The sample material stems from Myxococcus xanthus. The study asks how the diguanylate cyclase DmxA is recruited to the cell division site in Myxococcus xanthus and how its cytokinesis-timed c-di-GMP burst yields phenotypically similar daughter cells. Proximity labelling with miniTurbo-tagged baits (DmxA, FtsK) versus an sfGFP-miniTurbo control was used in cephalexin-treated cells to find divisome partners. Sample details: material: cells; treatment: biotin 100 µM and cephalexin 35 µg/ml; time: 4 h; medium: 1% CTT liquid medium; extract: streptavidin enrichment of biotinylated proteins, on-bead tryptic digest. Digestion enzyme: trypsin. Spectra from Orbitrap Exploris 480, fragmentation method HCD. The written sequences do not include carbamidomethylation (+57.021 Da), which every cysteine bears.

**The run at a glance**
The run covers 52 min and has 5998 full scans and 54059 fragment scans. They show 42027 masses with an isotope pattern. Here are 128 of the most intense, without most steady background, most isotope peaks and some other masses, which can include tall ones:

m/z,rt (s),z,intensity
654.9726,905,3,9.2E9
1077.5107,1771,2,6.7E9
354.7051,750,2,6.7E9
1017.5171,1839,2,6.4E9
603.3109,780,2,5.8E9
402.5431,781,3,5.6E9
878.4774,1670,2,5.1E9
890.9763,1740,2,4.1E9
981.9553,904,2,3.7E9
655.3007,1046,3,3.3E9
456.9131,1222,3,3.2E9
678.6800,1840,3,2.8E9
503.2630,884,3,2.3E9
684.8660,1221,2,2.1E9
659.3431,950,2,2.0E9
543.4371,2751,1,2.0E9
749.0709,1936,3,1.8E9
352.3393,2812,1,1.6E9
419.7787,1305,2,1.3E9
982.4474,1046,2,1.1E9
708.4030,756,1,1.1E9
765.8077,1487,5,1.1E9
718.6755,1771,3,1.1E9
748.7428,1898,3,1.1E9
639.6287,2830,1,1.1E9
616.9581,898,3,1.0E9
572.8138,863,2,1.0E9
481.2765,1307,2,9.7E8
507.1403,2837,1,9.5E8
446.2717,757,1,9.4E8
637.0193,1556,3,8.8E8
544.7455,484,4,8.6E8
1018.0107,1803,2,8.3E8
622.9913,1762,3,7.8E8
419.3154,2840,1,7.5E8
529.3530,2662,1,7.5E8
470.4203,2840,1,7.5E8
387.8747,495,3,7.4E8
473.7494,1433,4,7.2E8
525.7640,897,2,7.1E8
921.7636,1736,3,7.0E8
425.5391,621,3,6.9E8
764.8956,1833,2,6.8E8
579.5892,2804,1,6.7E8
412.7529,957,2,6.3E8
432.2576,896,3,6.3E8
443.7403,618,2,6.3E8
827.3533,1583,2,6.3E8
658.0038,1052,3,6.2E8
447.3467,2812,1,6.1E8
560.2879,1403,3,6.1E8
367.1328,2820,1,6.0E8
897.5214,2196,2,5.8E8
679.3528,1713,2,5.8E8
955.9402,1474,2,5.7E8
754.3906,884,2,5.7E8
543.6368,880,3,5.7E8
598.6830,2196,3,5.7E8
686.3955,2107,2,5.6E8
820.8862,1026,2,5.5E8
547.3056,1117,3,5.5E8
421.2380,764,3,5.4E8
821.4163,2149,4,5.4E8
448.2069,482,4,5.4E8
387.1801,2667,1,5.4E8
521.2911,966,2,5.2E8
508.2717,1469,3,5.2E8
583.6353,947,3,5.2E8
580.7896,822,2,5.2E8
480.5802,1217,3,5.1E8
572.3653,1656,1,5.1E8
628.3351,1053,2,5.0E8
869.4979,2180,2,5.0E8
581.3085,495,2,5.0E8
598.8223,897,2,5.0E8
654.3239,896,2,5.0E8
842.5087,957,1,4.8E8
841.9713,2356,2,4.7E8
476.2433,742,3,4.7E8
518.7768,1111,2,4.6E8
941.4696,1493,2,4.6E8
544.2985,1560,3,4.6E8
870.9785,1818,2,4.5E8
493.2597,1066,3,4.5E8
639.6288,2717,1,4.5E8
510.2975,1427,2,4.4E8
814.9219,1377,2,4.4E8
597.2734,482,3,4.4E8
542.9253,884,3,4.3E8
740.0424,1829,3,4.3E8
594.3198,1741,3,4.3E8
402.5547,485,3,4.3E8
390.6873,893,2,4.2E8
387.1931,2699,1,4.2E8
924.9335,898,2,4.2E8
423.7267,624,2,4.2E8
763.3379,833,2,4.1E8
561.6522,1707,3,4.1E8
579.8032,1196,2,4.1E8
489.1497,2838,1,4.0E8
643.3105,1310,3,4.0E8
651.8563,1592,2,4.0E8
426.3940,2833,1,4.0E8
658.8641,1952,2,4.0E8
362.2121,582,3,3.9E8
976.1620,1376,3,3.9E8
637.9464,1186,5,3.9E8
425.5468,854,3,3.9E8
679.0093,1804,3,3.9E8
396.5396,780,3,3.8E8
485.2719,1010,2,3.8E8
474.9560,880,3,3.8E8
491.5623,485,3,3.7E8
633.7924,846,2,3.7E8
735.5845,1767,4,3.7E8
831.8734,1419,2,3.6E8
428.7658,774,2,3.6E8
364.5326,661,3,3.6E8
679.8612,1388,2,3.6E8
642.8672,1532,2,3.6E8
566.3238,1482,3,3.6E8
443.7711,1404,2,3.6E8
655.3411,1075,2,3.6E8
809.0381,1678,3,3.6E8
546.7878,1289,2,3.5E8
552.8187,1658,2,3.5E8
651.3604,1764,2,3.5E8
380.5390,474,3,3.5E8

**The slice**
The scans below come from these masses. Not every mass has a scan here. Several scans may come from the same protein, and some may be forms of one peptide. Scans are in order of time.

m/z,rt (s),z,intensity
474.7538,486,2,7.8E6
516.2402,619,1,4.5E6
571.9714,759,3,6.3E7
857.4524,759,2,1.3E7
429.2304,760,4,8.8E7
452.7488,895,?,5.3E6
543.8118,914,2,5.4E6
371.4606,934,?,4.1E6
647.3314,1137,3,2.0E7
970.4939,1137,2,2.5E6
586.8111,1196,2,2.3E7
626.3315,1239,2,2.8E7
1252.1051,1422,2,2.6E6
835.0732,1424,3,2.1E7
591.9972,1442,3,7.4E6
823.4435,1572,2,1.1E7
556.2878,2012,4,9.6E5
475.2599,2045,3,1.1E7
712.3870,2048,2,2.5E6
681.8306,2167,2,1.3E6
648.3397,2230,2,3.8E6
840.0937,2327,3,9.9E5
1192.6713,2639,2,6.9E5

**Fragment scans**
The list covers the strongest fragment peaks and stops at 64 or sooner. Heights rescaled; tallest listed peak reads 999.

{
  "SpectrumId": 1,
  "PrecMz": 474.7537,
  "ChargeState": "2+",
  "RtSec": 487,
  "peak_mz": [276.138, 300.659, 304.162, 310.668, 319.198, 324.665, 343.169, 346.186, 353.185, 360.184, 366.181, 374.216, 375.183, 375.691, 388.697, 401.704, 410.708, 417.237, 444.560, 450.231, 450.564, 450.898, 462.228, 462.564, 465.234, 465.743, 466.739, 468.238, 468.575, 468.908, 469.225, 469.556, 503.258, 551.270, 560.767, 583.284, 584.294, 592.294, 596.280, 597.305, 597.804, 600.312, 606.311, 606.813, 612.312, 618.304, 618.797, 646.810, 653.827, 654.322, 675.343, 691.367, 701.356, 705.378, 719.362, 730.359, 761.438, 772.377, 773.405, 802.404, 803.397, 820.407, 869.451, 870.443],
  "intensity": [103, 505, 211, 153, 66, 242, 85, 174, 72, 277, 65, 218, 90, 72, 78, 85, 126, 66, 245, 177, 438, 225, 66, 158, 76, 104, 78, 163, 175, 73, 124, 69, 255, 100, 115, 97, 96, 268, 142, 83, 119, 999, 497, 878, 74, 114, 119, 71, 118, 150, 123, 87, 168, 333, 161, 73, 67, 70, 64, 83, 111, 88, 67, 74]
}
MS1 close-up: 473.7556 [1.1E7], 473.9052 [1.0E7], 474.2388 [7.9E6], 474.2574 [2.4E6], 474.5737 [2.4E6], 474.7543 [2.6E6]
Best hit: DKLSADTAK, probability 90%
Matched peaks:
- 705.378: y(7)
- 592.294: y(6)
- 465.743: parent-H2O 2+
- 401.704: b(8) 2+
- 802.404: b(8)
- 319.198: y(3)
- 417.237: y(8) 2+
- 366.181: b(7) 2+
Likely interfering peptide: AHGREPATPEQAR, charge 3, m/z 473.91; its peaks: y(3) 374.216, y(4) 503.258, b(5) 551.270, y(5) 600.312, y(6) 701.356, b(7) 719.362, b(8) 820.407, y(8) 869.451

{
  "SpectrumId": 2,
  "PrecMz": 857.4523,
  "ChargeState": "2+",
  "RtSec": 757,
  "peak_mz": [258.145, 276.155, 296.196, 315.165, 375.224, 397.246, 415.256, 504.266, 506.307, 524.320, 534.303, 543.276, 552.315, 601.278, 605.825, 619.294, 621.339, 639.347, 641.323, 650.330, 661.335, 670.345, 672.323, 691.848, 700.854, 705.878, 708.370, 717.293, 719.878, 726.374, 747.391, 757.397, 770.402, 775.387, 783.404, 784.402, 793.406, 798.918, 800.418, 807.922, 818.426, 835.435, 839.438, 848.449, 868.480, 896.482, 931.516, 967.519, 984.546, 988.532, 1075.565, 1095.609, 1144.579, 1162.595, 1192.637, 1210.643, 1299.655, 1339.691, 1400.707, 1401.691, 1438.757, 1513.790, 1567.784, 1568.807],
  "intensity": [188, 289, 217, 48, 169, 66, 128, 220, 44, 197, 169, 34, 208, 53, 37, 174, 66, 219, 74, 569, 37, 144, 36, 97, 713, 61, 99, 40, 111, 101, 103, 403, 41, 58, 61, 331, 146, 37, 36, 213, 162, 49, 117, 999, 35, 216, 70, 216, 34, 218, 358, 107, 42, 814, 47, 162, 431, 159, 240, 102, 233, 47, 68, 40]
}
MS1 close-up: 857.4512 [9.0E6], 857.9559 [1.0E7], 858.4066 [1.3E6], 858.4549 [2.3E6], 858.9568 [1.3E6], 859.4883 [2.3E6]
Best hit: VTITHSSGLAKDEVEK, probability 99%
Matched peaks:
- 848.449: parent-H2O 2+
- 1162.595: y(11)
- 700.854: y(13) 2+
- 650.330: y(12) 2+
- 1299.655: y(12)
- 757.397: y(14) 2+
- 1075.565: y(10)
- 784.402: b(15) 2+
- 276.155: y(2)
- 1400.707: y(13)
- 1438.757: b(14)
- 504.266: y(4)
- 639.347: b(6)
- 988.532: y(9)
- 296.196: b(3)-H2O
- 967.519: b(10)
- 896.482: b(9)
- 807.922: y(15) 2+
- 552.315: b(5)
- 524.320: a(5)
- 258.145: y(2)-H2O
- 619.294: y(5)
- 534.303: b(5)-H2O
- 375.224: y(3)
- 1210.643: b(12)
- 818.426: y(7)
- 1339.691: b(13)
- 670.345: b(13) 2+
- 415.256: b(4)
- 719.878: b(14) 2+
- 1095.609: b(11)
- 747.391: y(6)
- 726.374: b(7)
- 708.370: b(7)-H2O
- 691.848: y(13)-H2O 2+
- 641.323: y(12)-H2O 2+
- 931.516: y(8)
- 1567.784: b(15)
- 397.246: b(4)-H2O
- 621.339: b(6)-H2O
- 783.404: b(8)
- 601.278: y(5)-H2O
- 315.165: internal-AKD
- 1513.790: y(14)
- 1192.637: b(12)-H2O
- 1144.579: y(11)-H2O
- 605.825: b(12) 2+
- 798.918: y(15)-H2O 2+
- 661.335: b(13)-H2O 2+
- 800.418: y(7)-H2O

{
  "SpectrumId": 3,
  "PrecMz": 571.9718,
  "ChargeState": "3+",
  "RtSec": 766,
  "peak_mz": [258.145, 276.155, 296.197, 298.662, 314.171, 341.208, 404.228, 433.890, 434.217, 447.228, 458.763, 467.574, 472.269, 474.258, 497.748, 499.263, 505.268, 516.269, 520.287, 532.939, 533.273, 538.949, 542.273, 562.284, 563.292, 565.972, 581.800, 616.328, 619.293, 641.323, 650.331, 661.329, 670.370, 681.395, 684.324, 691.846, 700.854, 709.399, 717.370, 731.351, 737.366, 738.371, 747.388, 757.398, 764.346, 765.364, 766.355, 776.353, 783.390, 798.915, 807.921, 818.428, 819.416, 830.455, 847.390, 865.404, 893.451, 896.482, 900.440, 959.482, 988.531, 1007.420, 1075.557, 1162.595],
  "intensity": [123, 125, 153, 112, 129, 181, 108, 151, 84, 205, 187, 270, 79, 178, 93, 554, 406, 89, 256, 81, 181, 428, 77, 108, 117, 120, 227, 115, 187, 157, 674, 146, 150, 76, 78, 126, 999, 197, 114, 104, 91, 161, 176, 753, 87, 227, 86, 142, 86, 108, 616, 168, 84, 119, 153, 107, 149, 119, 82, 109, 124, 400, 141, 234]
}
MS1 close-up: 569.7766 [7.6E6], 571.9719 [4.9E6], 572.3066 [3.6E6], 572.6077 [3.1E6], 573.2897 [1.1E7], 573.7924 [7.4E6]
The same neutral mass as scan 2, in a different charge state and at about the same time. Recurring here: scan 2's y(7), y(9), y(10), y(11), y(12) 2+, y(13) 2+, y(14) 2+ and y(15) 2+.
Best hit: VTITHSSGLAKDEVEK, probability 99%
Matched peaks:
- 700.854: y(13) 2+
- 757.398: y(14) 2+
- 650.331: y(12) 2+
- 807.921: y(15) 2+
- 538.949: y(15) 3+
- 505.268: y(14) 3+
- 467.574: y(13) 3+
- 1162.595: y(11)
- 581.800: y(11) 2+
- 619.293: y(5)
- 747.388: y(6)
- 818.428: y(7)
- 641.323: y(12)-H2O 2+
- 296.197: b(3)-H2O
- 1075.557: y(10)
- 691.846: y(13)-H2O 2+
- 276.155: y(2)
- 988.531: y(9)
- 258.145: y(2)-H2O
- 565.972: parent-H2O 3+
- 896.482: b(9)
- 798.915: y(15)-H2O 2+

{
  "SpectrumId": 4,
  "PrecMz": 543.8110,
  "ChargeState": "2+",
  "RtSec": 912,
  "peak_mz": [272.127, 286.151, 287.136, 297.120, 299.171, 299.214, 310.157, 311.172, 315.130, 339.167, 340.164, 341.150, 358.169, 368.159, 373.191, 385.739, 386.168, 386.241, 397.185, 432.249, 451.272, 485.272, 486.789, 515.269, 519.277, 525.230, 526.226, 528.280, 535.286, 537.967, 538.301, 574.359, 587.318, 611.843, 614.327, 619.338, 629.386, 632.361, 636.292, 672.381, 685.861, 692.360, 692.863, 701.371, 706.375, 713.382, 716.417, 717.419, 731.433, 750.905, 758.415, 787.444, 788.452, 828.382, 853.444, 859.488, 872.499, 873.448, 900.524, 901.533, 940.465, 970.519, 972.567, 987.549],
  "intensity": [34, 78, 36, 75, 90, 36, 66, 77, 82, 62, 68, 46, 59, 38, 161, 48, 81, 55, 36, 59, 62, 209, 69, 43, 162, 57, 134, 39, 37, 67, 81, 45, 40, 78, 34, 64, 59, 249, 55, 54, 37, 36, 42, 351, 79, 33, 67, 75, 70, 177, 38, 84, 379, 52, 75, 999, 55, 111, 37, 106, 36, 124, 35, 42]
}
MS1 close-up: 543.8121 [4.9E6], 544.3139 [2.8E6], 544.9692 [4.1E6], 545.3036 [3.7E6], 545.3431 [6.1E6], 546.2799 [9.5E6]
Best hit: VQAGVLSGEVK, probability 99%
Matched peaks:
- 859.488: y(9)
- 788.452: y(8)
- 632.361: y(6)
- 485.272: y(10)-H2O 2+
- 519.277: y(5)
- 970.519: y(10)-NH3
- 299.171: b(3)
- 731.433: y(7)
- 339.167: b(4)-NH3
- 432.249: y(4)
- 987.549: y(10)

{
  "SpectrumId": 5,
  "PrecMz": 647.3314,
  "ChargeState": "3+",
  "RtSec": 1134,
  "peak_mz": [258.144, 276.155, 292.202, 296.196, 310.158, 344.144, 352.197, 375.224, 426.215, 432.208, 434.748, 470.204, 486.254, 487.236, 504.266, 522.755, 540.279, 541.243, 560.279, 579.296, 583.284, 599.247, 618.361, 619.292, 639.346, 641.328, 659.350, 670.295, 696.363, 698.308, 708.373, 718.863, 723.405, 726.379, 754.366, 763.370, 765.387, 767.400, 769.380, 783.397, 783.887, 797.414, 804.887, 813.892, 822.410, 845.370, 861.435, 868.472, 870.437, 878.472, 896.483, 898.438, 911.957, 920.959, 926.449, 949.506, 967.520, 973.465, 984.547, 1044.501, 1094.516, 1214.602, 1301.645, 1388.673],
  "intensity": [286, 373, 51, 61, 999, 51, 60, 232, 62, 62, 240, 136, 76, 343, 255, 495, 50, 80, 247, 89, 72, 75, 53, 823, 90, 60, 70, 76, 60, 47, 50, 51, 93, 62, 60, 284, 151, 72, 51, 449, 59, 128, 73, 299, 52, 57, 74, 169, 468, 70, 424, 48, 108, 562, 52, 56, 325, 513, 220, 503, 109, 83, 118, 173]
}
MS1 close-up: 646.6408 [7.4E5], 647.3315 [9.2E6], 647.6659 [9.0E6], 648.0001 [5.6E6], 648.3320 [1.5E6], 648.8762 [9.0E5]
Against scan 3, the neutral mass is about 226.08 Da heavier. Shared peaks include that scan's b(9), y(2) and y(5). Shifted by that mass: that scan's y(6) to 973.465, y(7) to 1044.501, y(9) to 1214.602, y(10) to 1301.645, y(11) to 1388.673.
Best hit: VTITHSSGLAK[Biotin]DEVEK, probability 90%
Matched peaks:
- 619.292: y(5)
- 920.959: y(15) 2+
- 973.465: y(6)
- 1044.501: y(7)
- 522.755: y(7) 2+
- 870.437: y(14) 2+
- 783.397: b(8)
- 896.483: b(9)
- 276.155: y(2)
- 487.236: y(6) 2+
- 967.520: b(10)
- 813.892: y(13) 2+
- 258.144: y(2)-H2O
- 763.370: y(12) 2+
- 504.266: y(4)
- 375.224: y(3)
- 1388.673: y(11)
- 765.387: b(8)-H2O
- 470.204: internal-K[Biotin]D
- 1301.645: y(10)
- 911.957: y(15)-H2O 2+
- 639.346: b(6)
- 579.296: y(8) 2+
- 1214.602: y(9)
- 541.243: internal-AK[Biotin]D
- 486.254: y(4)-H2O
- 599.247: internal-K[Biotin]DE
- 861.435: y(14)-H2O 2+
- 804.887: y(13)-H2O 2+
- 878.472: b(9)-H2O
- 426.215: internal-AK[Biotin]
- 726.379: b(7)
- 296.196: b(3)-H2O
- 641.328: parent-H2O 3+
- 352.197: internal-ITH
- 754.366: y(12)-H2O 2+
- 949.506: b(10)-H2O
- 344.144: internal-DEV
- 718.863: b(12) 2+
- 708.373: b(7)-H2O

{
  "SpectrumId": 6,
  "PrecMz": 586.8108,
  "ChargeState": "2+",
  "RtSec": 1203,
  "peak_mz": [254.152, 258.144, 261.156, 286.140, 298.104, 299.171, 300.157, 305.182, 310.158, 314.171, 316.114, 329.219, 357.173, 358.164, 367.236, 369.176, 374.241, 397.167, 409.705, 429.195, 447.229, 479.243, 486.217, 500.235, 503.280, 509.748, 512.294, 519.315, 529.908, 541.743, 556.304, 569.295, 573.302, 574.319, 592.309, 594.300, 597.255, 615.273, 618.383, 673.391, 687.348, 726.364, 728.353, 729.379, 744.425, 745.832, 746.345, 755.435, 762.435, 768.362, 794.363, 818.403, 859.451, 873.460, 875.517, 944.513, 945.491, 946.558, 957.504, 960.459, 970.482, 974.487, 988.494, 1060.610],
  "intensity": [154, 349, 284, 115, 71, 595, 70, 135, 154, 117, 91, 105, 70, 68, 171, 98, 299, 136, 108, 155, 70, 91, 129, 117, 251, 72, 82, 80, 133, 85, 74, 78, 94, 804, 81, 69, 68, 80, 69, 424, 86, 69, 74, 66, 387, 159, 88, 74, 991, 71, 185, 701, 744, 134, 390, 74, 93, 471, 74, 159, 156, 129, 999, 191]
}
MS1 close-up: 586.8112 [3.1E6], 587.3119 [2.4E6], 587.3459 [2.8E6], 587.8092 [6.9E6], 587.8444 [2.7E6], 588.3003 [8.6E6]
Best hit: ALEDAVAELNK, probability 50% / ALEDAVAEINK, probability 50%
Leucine and isoleucine cannot be told apart here.
Matched peaks (best match):
- 988.494: y(9)
- 574.319: y(5)
- 859.451: y(8)
- 673.391: y(6)
- 744.425: y(7)
- 374.241: y(3)
- 261.156: y(2)
- 503.280: y(4)
- 970.482: y(9)-H2O
- 429.195: b(4)
- 314.171: b(3)
- 500.235: b(5)
- 286.140: internal-DAV
- 316.114: internal-EDA
- 556.304: y(5)-H2O
- 298.104: internal-EDA-H2O
- 300.157: internal-VAE
Likely interfering peptide: INALGSVTIASK, charge 2, m/z 587.35; its peaks: b(3) 299.171, y(3) 305.182, y(5) 519.315, y(6) 618.383, y(8) 762.435, y(9) 875.517, y(10) 946.558

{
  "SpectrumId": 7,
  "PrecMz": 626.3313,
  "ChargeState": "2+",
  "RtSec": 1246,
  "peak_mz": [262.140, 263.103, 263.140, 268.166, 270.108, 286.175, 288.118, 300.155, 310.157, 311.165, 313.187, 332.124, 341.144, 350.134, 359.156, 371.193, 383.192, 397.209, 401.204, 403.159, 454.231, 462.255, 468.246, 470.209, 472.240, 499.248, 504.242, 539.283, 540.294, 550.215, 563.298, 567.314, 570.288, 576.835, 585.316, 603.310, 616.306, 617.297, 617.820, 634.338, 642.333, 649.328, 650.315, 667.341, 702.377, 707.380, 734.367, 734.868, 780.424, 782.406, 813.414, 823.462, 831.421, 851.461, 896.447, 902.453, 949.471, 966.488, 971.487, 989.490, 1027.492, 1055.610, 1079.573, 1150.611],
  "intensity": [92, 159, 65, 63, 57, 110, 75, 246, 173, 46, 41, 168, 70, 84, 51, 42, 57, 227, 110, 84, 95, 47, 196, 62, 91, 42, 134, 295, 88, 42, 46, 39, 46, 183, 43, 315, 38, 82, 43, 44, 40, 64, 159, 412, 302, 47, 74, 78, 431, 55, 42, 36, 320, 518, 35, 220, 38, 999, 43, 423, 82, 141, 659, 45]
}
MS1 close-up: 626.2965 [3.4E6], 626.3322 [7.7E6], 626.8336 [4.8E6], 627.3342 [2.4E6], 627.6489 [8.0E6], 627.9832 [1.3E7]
Best hit: TALDALQAASYK, probability 99%
Matched peaks:
- 966.488: y(9)
- 1079.573: y(10)
- 851.461: y(8)
- 780.424: y(7)
- 667.341: y(6)
- 539.283: y(5)
- 300.155: internal-ALD
- 397.209: y(3)
- 468.246: y(4)
- 650.315: y(6)-NH3
- 401.204: b(4)
- 286.175: b(3)
- 454.231: b(5)-H2O
- 472.240: b(5)
- 540.294: y(10) 2+
- 649.328: y(6)-H2O
- 268.166: b(3)-H2O
- 383.192: b(4)-H2O
- 1150.611: y(11)
- 617.820: parent-NH3 2+
- 371.193: internal-ALDA
- 313.187: internal-ALQ
- 567.314: b(6)-H2O
- 949.471: y(9)-NH3
Likely interfering peptide: DFSAEVVEEAR, charge 2, m/z 626.29; its peaks: b(2) 263.103, b(3) 350.134, y(4) 504.242, b(5) 550.215, y(5) 603.310, y(6) 702.377, y(7) 831.421, y(8) 902.453, y(9) 989.490

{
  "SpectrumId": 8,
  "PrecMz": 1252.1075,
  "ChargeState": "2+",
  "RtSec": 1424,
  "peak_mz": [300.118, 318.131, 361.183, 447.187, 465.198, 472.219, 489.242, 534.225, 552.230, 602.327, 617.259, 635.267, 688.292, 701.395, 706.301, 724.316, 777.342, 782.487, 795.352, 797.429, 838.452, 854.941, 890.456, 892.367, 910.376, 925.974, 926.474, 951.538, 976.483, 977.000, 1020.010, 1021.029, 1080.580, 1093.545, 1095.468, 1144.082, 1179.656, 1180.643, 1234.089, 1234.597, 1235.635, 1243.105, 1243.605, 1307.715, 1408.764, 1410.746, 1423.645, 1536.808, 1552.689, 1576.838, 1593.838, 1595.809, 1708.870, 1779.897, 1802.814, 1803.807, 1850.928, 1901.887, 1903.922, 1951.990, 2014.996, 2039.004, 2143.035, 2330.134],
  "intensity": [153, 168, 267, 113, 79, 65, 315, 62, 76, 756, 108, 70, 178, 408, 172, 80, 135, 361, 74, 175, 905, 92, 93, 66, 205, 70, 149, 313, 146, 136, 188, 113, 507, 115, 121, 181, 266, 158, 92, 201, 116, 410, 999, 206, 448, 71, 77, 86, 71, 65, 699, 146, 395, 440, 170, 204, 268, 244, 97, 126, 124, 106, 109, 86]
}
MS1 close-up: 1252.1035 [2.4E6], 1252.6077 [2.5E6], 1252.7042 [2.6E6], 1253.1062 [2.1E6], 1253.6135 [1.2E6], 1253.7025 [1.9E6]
Best hit: SETFSTAADGQTQVEIHVLQGER, probability 99%
Matched peaks:
- 1243.605: parent-NH3 2+
- 838.452: y(7)
- 602.327: y(5)
- 1593.838: y(14)
- 1080.580: y(9)
- 1408.764: y(12)
- 1779.897: y(16)
- 1243.105: parent-H2O 2+
- 701.395: y(6)
- 1708.870: y(15)
- 489.242: y(4)
- 951.538: y(8)
- 1850.928: y(17)
- 361.183: y(3)
- 1179.656: y(10)
- 1901.887: b(18)
- 1307.715: y(11)
- 910.376: b(9)
- 1803.807: b(17) iso1
- 1020.010: y(19) 2+
- 1144.082: y(21) 2+
- 797.429: y(14) 2+
- 706.301: b(7)-H2O
- 1802.814: b(17)
- 318.131: b(3)
- 300.118: b(3)-H2O
- 926.474: y(17) 2+ iso1
- 976.483: y(18) 2+
- 777.342: b(8)-H2O
- 1951.990: y(18)
- 2014.996: b(19)
- 1095.468: b(11)
- 1093.545: y(20) 2+
- 447.187: b(4)-H2O
- 2143.035: b(20)
- 2039.004: y(19)
- 890.456: y(16) 2+
- 854.941: y(15) 2+
- 1536.808: y(13)
- 724.316: b(7)
- 465.198: b(4)
- 1423.645: b(14)
- 552.230: b(5)
- 795.352: b(8)
- 1552.689: b(15)
- 635.267: b(6)-H2O
- 925.974: y(17) 2+
- 892.367: b(9)-H2O
- 472.219: y(4)-NH3
- 534.225: b(5)-H2O

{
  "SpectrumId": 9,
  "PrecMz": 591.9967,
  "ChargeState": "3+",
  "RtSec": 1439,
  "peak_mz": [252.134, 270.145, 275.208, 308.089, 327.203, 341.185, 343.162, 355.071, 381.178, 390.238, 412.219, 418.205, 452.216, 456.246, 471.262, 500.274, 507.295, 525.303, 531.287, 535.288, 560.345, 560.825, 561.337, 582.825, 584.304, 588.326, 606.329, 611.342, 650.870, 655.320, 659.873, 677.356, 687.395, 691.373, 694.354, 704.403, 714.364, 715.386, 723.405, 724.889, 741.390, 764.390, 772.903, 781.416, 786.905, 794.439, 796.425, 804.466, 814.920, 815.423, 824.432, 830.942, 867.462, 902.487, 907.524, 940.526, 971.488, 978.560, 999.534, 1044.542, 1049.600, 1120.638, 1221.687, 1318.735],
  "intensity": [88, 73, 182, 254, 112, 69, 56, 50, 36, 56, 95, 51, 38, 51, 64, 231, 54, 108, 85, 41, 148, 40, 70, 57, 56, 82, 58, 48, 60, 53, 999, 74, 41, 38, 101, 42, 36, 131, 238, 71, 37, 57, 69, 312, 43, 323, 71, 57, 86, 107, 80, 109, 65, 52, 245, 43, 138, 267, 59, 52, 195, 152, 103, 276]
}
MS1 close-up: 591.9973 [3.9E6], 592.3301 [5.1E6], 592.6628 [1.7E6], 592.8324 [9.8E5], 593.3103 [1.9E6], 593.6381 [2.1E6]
Best hit: IVNEPTAAALAYGLDKK, probability 99%
Matched peaks:
- 659.873: y(13) 2+
- 794.439: y(7)
- 781.416: y(15) 2+
- 1318.735: y(13)
- 978.560: y(9)
- 907.524: y(8)
- 723.405: y(6)
- 1049.600: y(10)
- 275.208: y(2)
- 1120.638: y(11)
- 560.345: y(5)
- 715.386: y(14)-H2O 2+
- 327.203: b(3)
- 830.942: y(16) 2+
- 525.303: y(10) 2+
- 1221.687: y(12)
- 412.219: internal-PTAAA
- 252.134: internal-PTA-H2O
- 270.145: internal-PTA
- 796.425: b(8)
- 772.903: y(15)-NH3 2+
- 867.462: b(9)
- 650.870: y(13)-H2O 2+
- 390.238: y(3)
- 343.162: internal-VNE
- 456.246: b(4)
- 611.342: y(12) 2+
- 535.288: b(5)-H2O
- 560.825: y(11) 2+

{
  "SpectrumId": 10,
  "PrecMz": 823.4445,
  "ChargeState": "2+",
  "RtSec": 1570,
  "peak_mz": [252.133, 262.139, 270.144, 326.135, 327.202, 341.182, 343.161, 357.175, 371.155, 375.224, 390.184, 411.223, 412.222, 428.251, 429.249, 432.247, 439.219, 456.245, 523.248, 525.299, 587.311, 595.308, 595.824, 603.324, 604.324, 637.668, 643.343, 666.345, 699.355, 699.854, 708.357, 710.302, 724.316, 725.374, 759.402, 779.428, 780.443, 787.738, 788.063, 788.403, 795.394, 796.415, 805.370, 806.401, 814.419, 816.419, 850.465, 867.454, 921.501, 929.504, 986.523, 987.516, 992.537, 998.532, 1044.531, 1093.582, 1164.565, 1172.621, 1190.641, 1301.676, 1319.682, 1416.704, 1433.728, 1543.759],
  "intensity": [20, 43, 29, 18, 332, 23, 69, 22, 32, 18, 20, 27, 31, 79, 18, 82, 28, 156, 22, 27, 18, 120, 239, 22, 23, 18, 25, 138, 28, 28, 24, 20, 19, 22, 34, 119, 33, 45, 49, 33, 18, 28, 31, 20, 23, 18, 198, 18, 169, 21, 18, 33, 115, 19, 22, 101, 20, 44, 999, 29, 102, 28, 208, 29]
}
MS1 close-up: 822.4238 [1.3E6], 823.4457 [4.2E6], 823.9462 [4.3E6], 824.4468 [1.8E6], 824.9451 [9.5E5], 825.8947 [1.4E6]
Against scan 9, this peptide measures about 128.09 Da lighter. Shared peaks include scan 9's b(3), b(4), b(8) and b(9). Moved by the same mass: that scan's y(3) to 262.139 (y(2) here), y(5) to 432.247 (y(4) here), y(6) to 595.308 (y(5) here), y(7) to 666.345 (y(6) here), y(8) to 779.428 (y(7) here).
Best hit: IVNEPTAAALAYGLDK, probability 99%
Matched peaks:
- 1190.641: y(12)
- 327.202: b(3)
- 595.824: y(12) 2+
- 1433.728: y(14)
- 850.465: y(8)
- 921.501: y(9)
- 456.245: b(4)
- 666.345: y(6)
- 595.308: y(5)
- 779.428: y(7)
- 992.537: y(10)
- 1319.682: y(13)
- 1093.582: y(11)
- 432.247: y(4)
- 428.251: a(4)
- 343.161: internal-VNE
- 1172.621: y(12)-H2O
- 262.139: y(2)
- 270.144: internal-PTA
- 1301.676: y(13)-H2O
- 439.219: b(4)-NH3
- 796.415: b(8)
- 1416.704: y(14)-NH3
- 525.299: internal-PTAAAL
- 708.357: b(7)-NH3
- 341.182: internal-PTAA
- 252.133: internal-PTA-H2O
- 587.311: y(12)-NH3 2+
- 375.224: y(3)
- 867.454: b(9)

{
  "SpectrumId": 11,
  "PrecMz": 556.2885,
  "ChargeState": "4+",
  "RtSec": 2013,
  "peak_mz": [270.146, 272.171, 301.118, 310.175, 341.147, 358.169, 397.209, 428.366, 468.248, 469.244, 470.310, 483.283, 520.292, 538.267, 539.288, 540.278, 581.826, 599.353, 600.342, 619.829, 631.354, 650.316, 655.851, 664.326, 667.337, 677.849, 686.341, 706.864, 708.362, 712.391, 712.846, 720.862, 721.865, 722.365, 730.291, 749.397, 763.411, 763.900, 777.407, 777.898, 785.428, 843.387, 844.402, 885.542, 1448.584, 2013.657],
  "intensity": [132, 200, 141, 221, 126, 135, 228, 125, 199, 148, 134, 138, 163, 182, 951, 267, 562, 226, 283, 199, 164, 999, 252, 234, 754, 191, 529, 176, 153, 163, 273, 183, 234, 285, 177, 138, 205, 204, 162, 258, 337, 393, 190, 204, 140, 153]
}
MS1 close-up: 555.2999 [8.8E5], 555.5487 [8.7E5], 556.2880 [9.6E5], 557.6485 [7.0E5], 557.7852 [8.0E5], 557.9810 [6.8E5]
Compared with scan 7, the neutral mass is about 970.48 Da heavier. The peaks in common include that scan's y(3), y(4), y(5) and y(6).
Best hit: DGQDKDAIKTALDALQAASYK, probability 99%
Matched peaks:
- 650.316: y(6)-NH3
- 539.288: y(5)
- 667.337: y(6)
- 686.341: b(13) 2+
- 843.387: b(8)
- 722.365: b(14) 2+ iso1
- 712.846: b(14)-H2O 2+
- 721.865: b(14) 2+
- 397.209: y(3)
- 310.175: y(2)
- 763.411: y(7)-NH3
- 468.248: y(4)
- 619.829: b(12)-H2O 2+
- 730.291: b(7)
- 301.118: b(3)
- 270.146: y(5) 2+

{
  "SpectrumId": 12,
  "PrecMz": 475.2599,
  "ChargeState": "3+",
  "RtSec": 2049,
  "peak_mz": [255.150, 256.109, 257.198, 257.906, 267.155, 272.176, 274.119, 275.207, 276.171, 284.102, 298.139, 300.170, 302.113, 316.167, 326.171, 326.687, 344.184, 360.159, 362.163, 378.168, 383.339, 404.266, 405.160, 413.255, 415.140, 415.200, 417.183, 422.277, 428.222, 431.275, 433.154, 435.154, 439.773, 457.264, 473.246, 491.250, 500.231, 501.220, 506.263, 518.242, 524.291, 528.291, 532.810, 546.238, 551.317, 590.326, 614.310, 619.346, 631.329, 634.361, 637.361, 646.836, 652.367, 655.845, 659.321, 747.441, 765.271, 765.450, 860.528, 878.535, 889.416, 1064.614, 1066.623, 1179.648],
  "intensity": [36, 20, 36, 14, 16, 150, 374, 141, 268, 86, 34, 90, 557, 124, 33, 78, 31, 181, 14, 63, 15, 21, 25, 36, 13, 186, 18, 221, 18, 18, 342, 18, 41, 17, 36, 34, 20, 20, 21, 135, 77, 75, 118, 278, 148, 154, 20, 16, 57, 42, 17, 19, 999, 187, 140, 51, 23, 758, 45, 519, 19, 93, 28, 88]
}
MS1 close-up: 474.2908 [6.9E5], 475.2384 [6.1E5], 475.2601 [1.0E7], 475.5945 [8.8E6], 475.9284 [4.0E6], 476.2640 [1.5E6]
Best hit: IMDWLITEFKK, probability 99%
Matched peaks:
- 652.367: y(5)
- 765.450: y(6)
- 302.113: internal-DW
- 878.535: y(7)
- 274.119: internal-DW-CO
- 433.154: internal-MDW
- 546.238: b(4)
- 276.171: internal-FK
- 422.277: y(3)
- 655.845: y(10) 2+
- 415.200: internal-DWL
- 360.159: b(3)
- 590.326: y(9) 2+
- 272.176: internal-WL-CO
- 551.317: y(4)
- 275.207: y(2)
- 659.321: b(5)
- 518.242: a(4)
- 532.810: y(8) 2+
- 1064.614: y(8)
- 300.170: internal-WL
- 1179.648: y(9)
- 326.687: y(5) 2+
- 524.291: y(8)-NH3 2+
- 378.168: internal-TEF
- 631.329: a(5)
- 747.441: y(6)-H2O
- 860.528: y(7)-H2O
- 634.361: y(5)-H2O
- 439.773: y(7) 2+
- 257.198: y(2)-H2O
- 413.255: internal-WLI
- 491.250: internal-ITEF
- 326.171: internal-ITE-H2O
- 344.184: internal-ITE
- 404.266: y(3)-H2O
- 506.263: internal-TEFK
- 646.836: y(10)-H2O 2+
- 457.264: internal-LITE
- 267.155: y(4)-H2O 2+

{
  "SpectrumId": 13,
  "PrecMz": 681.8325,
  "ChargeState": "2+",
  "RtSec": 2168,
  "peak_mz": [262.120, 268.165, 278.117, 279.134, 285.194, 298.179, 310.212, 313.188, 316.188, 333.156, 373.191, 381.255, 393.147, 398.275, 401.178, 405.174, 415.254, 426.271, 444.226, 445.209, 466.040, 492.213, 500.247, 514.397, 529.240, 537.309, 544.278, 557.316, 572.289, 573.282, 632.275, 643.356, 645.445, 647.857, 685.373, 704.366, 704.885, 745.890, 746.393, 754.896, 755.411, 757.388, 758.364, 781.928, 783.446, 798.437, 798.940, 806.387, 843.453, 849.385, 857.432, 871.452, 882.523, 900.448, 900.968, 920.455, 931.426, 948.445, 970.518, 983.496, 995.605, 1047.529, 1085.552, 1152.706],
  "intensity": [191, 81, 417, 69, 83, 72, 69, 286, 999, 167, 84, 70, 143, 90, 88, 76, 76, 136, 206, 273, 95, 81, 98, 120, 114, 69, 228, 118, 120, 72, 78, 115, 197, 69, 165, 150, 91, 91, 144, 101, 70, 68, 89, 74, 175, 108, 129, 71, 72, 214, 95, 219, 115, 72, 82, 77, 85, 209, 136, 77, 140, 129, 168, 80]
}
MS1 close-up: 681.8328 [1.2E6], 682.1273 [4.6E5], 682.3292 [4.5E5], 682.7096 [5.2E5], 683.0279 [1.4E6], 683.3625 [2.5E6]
Best hit: IGAALMQWVDVC, probability 99%
Matched peaks:
- 278.117: y(2)
- 313.188: b(4)
- 871.452: b(8)
- 444.226: internal-ALMQ
- 1085.552: b(10)
- 685.373: b(7)
- 393.147: y(3)
- 426.271: b(5)
- 970.518: b(9)
- 557.316: b(6)
- 529.240: internal-QWVD
- 398.275: a(5)
- 373.191: internal-LMQ
- 285.194: a(4)
- 492.213: y(4)
- 843.453: a(8)
Likely interfering peptide: FNAITDVEGVLVGHSTLIR, charge 3, m/z 681.04; its peaks: b(2) 262.120, b(3) 333.156, y(7) 783.446, y(8) 882.523, y(9) 995.605

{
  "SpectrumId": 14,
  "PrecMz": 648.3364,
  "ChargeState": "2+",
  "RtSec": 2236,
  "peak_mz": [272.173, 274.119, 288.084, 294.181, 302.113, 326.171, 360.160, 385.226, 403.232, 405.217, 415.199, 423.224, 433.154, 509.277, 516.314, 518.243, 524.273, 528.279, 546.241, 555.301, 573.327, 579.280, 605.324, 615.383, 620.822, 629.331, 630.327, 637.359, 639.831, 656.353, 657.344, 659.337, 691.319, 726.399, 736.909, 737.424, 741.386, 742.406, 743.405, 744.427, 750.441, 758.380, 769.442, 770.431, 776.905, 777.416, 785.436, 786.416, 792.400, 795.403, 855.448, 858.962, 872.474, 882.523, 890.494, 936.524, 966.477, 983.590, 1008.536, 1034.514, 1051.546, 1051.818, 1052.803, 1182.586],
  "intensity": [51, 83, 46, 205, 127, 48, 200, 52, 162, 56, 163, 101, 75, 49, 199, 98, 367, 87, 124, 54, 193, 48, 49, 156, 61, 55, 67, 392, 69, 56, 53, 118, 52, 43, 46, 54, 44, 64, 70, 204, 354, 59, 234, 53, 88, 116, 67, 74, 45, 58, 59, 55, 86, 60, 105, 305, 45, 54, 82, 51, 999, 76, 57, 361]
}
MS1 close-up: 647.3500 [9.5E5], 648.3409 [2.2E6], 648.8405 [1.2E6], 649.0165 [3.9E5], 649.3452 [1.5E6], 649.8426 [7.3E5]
Compared with scan 12, the neutral mass is about 128.10 Da lighter. The peaks in common include that scan's b(3) and b(4). Shifted by that mass: that scan's y(3) to 294.181 (y(2) here), y(4) to 423.224 (y(3) here), y(5) to 524.273 (y(4) here), y(6) to 637.359 (y(5) here), y(7) to 750.441 (y(6) here).
Best hit: IMDWLITEFK, probability 99%
Matched peaks:
- 1051.546: y(8)
- 637.359: y(5)
- 524.273: y(4)
- 1182.586: y(9)
- 750.441: y(6)
- 936.524: y(7)
- 294.181: y(2)
- 360.160: b(3)
- 415.199: internal-DWL
- 302.113: internal-DW
- 546.241: b(4)
- 423.224: y(3)
- 518.243: a(4)
- 528.279: internal-DWLI
- 274.119: internal-DW-CO
- 433.154: internal-MDW
- 639.831: parent-NH3 2+
- 855.448: b(7)-H2O
- 405.217: y(3)-H2O
- 1034.514: y(8)-NH3
Likely interfering peptide: RPEATSKVEELATGTFQEVILDR, charge 4, m/z 648.09; its peaks: y(3) 403.232, y(4) 516.314, y(5) 615.383, y(6) 744.427

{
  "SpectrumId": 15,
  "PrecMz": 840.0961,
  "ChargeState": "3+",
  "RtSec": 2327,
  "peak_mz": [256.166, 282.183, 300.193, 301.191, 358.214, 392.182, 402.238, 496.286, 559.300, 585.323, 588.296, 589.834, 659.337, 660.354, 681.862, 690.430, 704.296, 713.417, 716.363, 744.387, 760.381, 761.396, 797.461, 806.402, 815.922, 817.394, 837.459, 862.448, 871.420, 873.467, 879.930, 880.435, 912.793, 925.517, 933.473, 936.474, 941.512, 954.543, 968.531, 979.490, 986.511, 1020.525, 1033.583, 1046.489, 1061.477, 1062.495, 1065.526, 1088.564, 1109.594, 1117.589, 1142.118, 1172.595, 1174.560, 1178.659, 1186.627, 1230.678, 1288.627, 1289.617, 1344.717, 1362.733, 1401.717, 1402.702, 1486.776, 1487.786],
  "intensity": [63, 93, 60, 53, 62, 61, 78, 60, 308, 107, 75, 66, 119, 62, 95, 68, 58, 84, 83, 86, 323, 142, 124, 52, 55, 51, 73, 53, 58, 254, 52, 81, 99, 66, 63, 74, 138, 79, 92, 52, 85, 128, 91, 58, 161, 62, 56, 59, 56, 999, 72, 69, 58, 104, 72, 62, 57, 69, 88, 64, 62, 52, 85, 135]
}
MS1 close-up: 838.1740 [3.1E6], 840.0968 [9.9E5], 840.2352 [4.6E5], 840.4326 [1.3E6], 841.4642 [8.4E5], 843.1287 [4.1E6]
Best hit: IELSAAMETDINLPFLTADATGPK, probability 99%
Matched peaks:
- 1117.589: y(11)
- 760.381: y(8)
- 559.300: y(11) 2+
- 873.467: y(9)
- 1061.477: b(10)
- 1020.525: y(10)
- 659.337: y(7)
- 585.323: b(6)
- 1344.717: y(13)
- 716.363: b(7)
- 402.238: y(4)
- 588.296: y(6)
- 1230.678: y(12)
- 358.214: internal-LPF
- 1401.717: b(13)
- 496.286: b(5)-H2O
- 1174.560: b(11)
- 1288.627: b(12)
- 301.191: y(3)

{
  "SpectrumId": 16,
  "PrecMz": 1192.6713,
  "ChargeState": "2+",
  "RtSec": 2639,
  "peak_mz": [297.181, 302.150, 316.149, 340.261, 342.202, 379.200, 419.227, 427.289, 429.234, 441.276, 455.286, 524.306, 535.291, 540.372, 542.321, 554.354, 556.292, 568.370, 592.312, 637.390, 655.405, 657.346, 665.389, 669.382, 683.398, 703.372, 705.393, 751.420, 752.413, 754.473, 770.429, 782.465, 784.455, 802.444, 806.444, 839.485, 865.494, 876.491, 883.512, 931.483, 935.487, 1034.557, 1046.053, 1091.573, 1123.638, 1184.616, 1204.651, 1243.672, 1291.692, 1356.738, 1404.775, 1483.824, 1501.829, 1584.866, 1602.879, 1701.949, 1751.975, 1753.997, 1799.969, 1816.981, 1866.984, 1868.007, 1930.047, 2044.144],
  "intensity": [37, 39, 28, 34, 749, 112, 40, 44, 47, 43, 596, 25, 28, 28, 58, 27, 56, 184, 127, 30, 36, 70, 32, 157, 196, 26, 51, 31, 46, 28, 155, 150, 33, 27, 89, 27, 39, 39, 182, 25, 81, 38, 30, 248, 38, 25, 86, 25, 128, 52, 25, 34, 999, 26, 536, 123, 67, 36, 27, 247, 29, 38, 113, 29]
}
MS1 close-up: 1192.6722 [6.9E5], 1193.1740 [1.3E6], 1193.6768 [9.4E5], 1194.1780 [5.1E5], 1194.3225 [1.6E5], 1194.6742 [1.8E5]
Best hit: DILLLDVTPLSLGVETLGGVMTK, probability 99%
Matched peaks:
- 1501.829: y(15)
- 342.202: b(3)
- 455.286: b(4)
- 1602.879: y(16)
- 1091.573: y(11)
- 1816.981: y(18)
- 683.398: b(6)
- 568.370: b(5)
- 883.512: b(8)
- 782.465: b(7)
- 1291.692: y(13)
- 592.312: y(6)
- 1701.949: y(17)
- 1930.047: y(19)
- 379.200: y(3)
- 806.444: y(8)
- 1204.651: y(12)
- 935.487: y(9)
- 705.393: y(7)
- 429.234: internal-LDVT
- 427.289: a(4)
- 865.494: b(8)-H2O
- 1034.557: y(10)
- 655.405: a(6)
- 1483.824: y(15)-H2O
- 340.261: internal-ILL
- 665.389: b(6)-H2O
- 751.420: y(15) 2+
- 754.473: a(7)
- 540.372: a(5)
- 316.149: internal-DVT
- 535.291: y(5)
- 1584.866: y(16)-H2O
- 1404.775: y(14)

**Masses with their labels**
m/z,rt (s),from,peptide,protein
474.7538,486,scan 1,DKLSADTAK,dnaK
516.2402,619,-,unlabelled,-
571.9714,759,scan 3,VTITHSSGLAKDEVEK,dnaK
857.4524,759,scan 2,VTITHSSGLAKDEVEK,dnaK
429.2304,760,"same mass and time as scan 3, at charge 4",VTITHSSGLAKDEVEK,dnaK
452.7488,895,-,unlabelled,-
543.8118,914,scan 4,VQAGVLSGEVK,dnaK
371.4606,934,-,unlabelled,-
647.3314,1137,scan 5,VTITHSSGLAK[Biotin]DEVEK,dnaK
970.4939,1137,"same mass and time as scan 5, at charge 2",VTITHSSGLAK[Biotin]DEVEK,dnaK
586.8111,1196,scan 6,ALEDAVAELNK (I or L uncertain),dnaK
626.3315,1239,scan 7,TALDALQAASYK,dnaK
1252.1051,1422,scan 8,SETFSTAADGQTQVEIHVLQGER,dnaK
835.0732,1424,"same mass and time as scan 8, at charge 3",SETFSTAADGQTQVEIHVLQGER,dnaK
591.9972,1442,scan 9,IVNEPTAAALAYGLDKK,dnaK
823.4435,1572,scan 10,IVNEPTAAALAYGLDK,dnaK
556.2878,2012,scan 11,DGQDKDAIKTALDALQAASYK,dnaK
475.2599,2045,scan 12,IMDWLITEFKK,dnaK
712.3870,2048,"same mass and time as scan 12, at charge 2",IMDWLITEFKK,dnaK
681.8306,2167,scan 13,IGAALMQWVDVC,frzG
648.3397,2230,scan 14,IMDWLITEFK,dnaK
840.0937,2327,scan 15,IELSAAMETDINLPFLTADATGPK,dnaK
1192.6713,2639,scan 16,DILLLDVTPLSLGVETLGGVMTK,dnaK

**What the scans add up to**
- Scans 1, 2, 3, 4, 5, 6, 7, 8, 9, 10, 11, 12, 14, 15 and 16: 13 peptides of Chaperone protein DnaK (dnaK, Q1D7I0). These scans cover residues 166-182, 229-239, 264-287, 370-403, 416-438, 492-507, 548-567 and 570-590 of its 636 residues.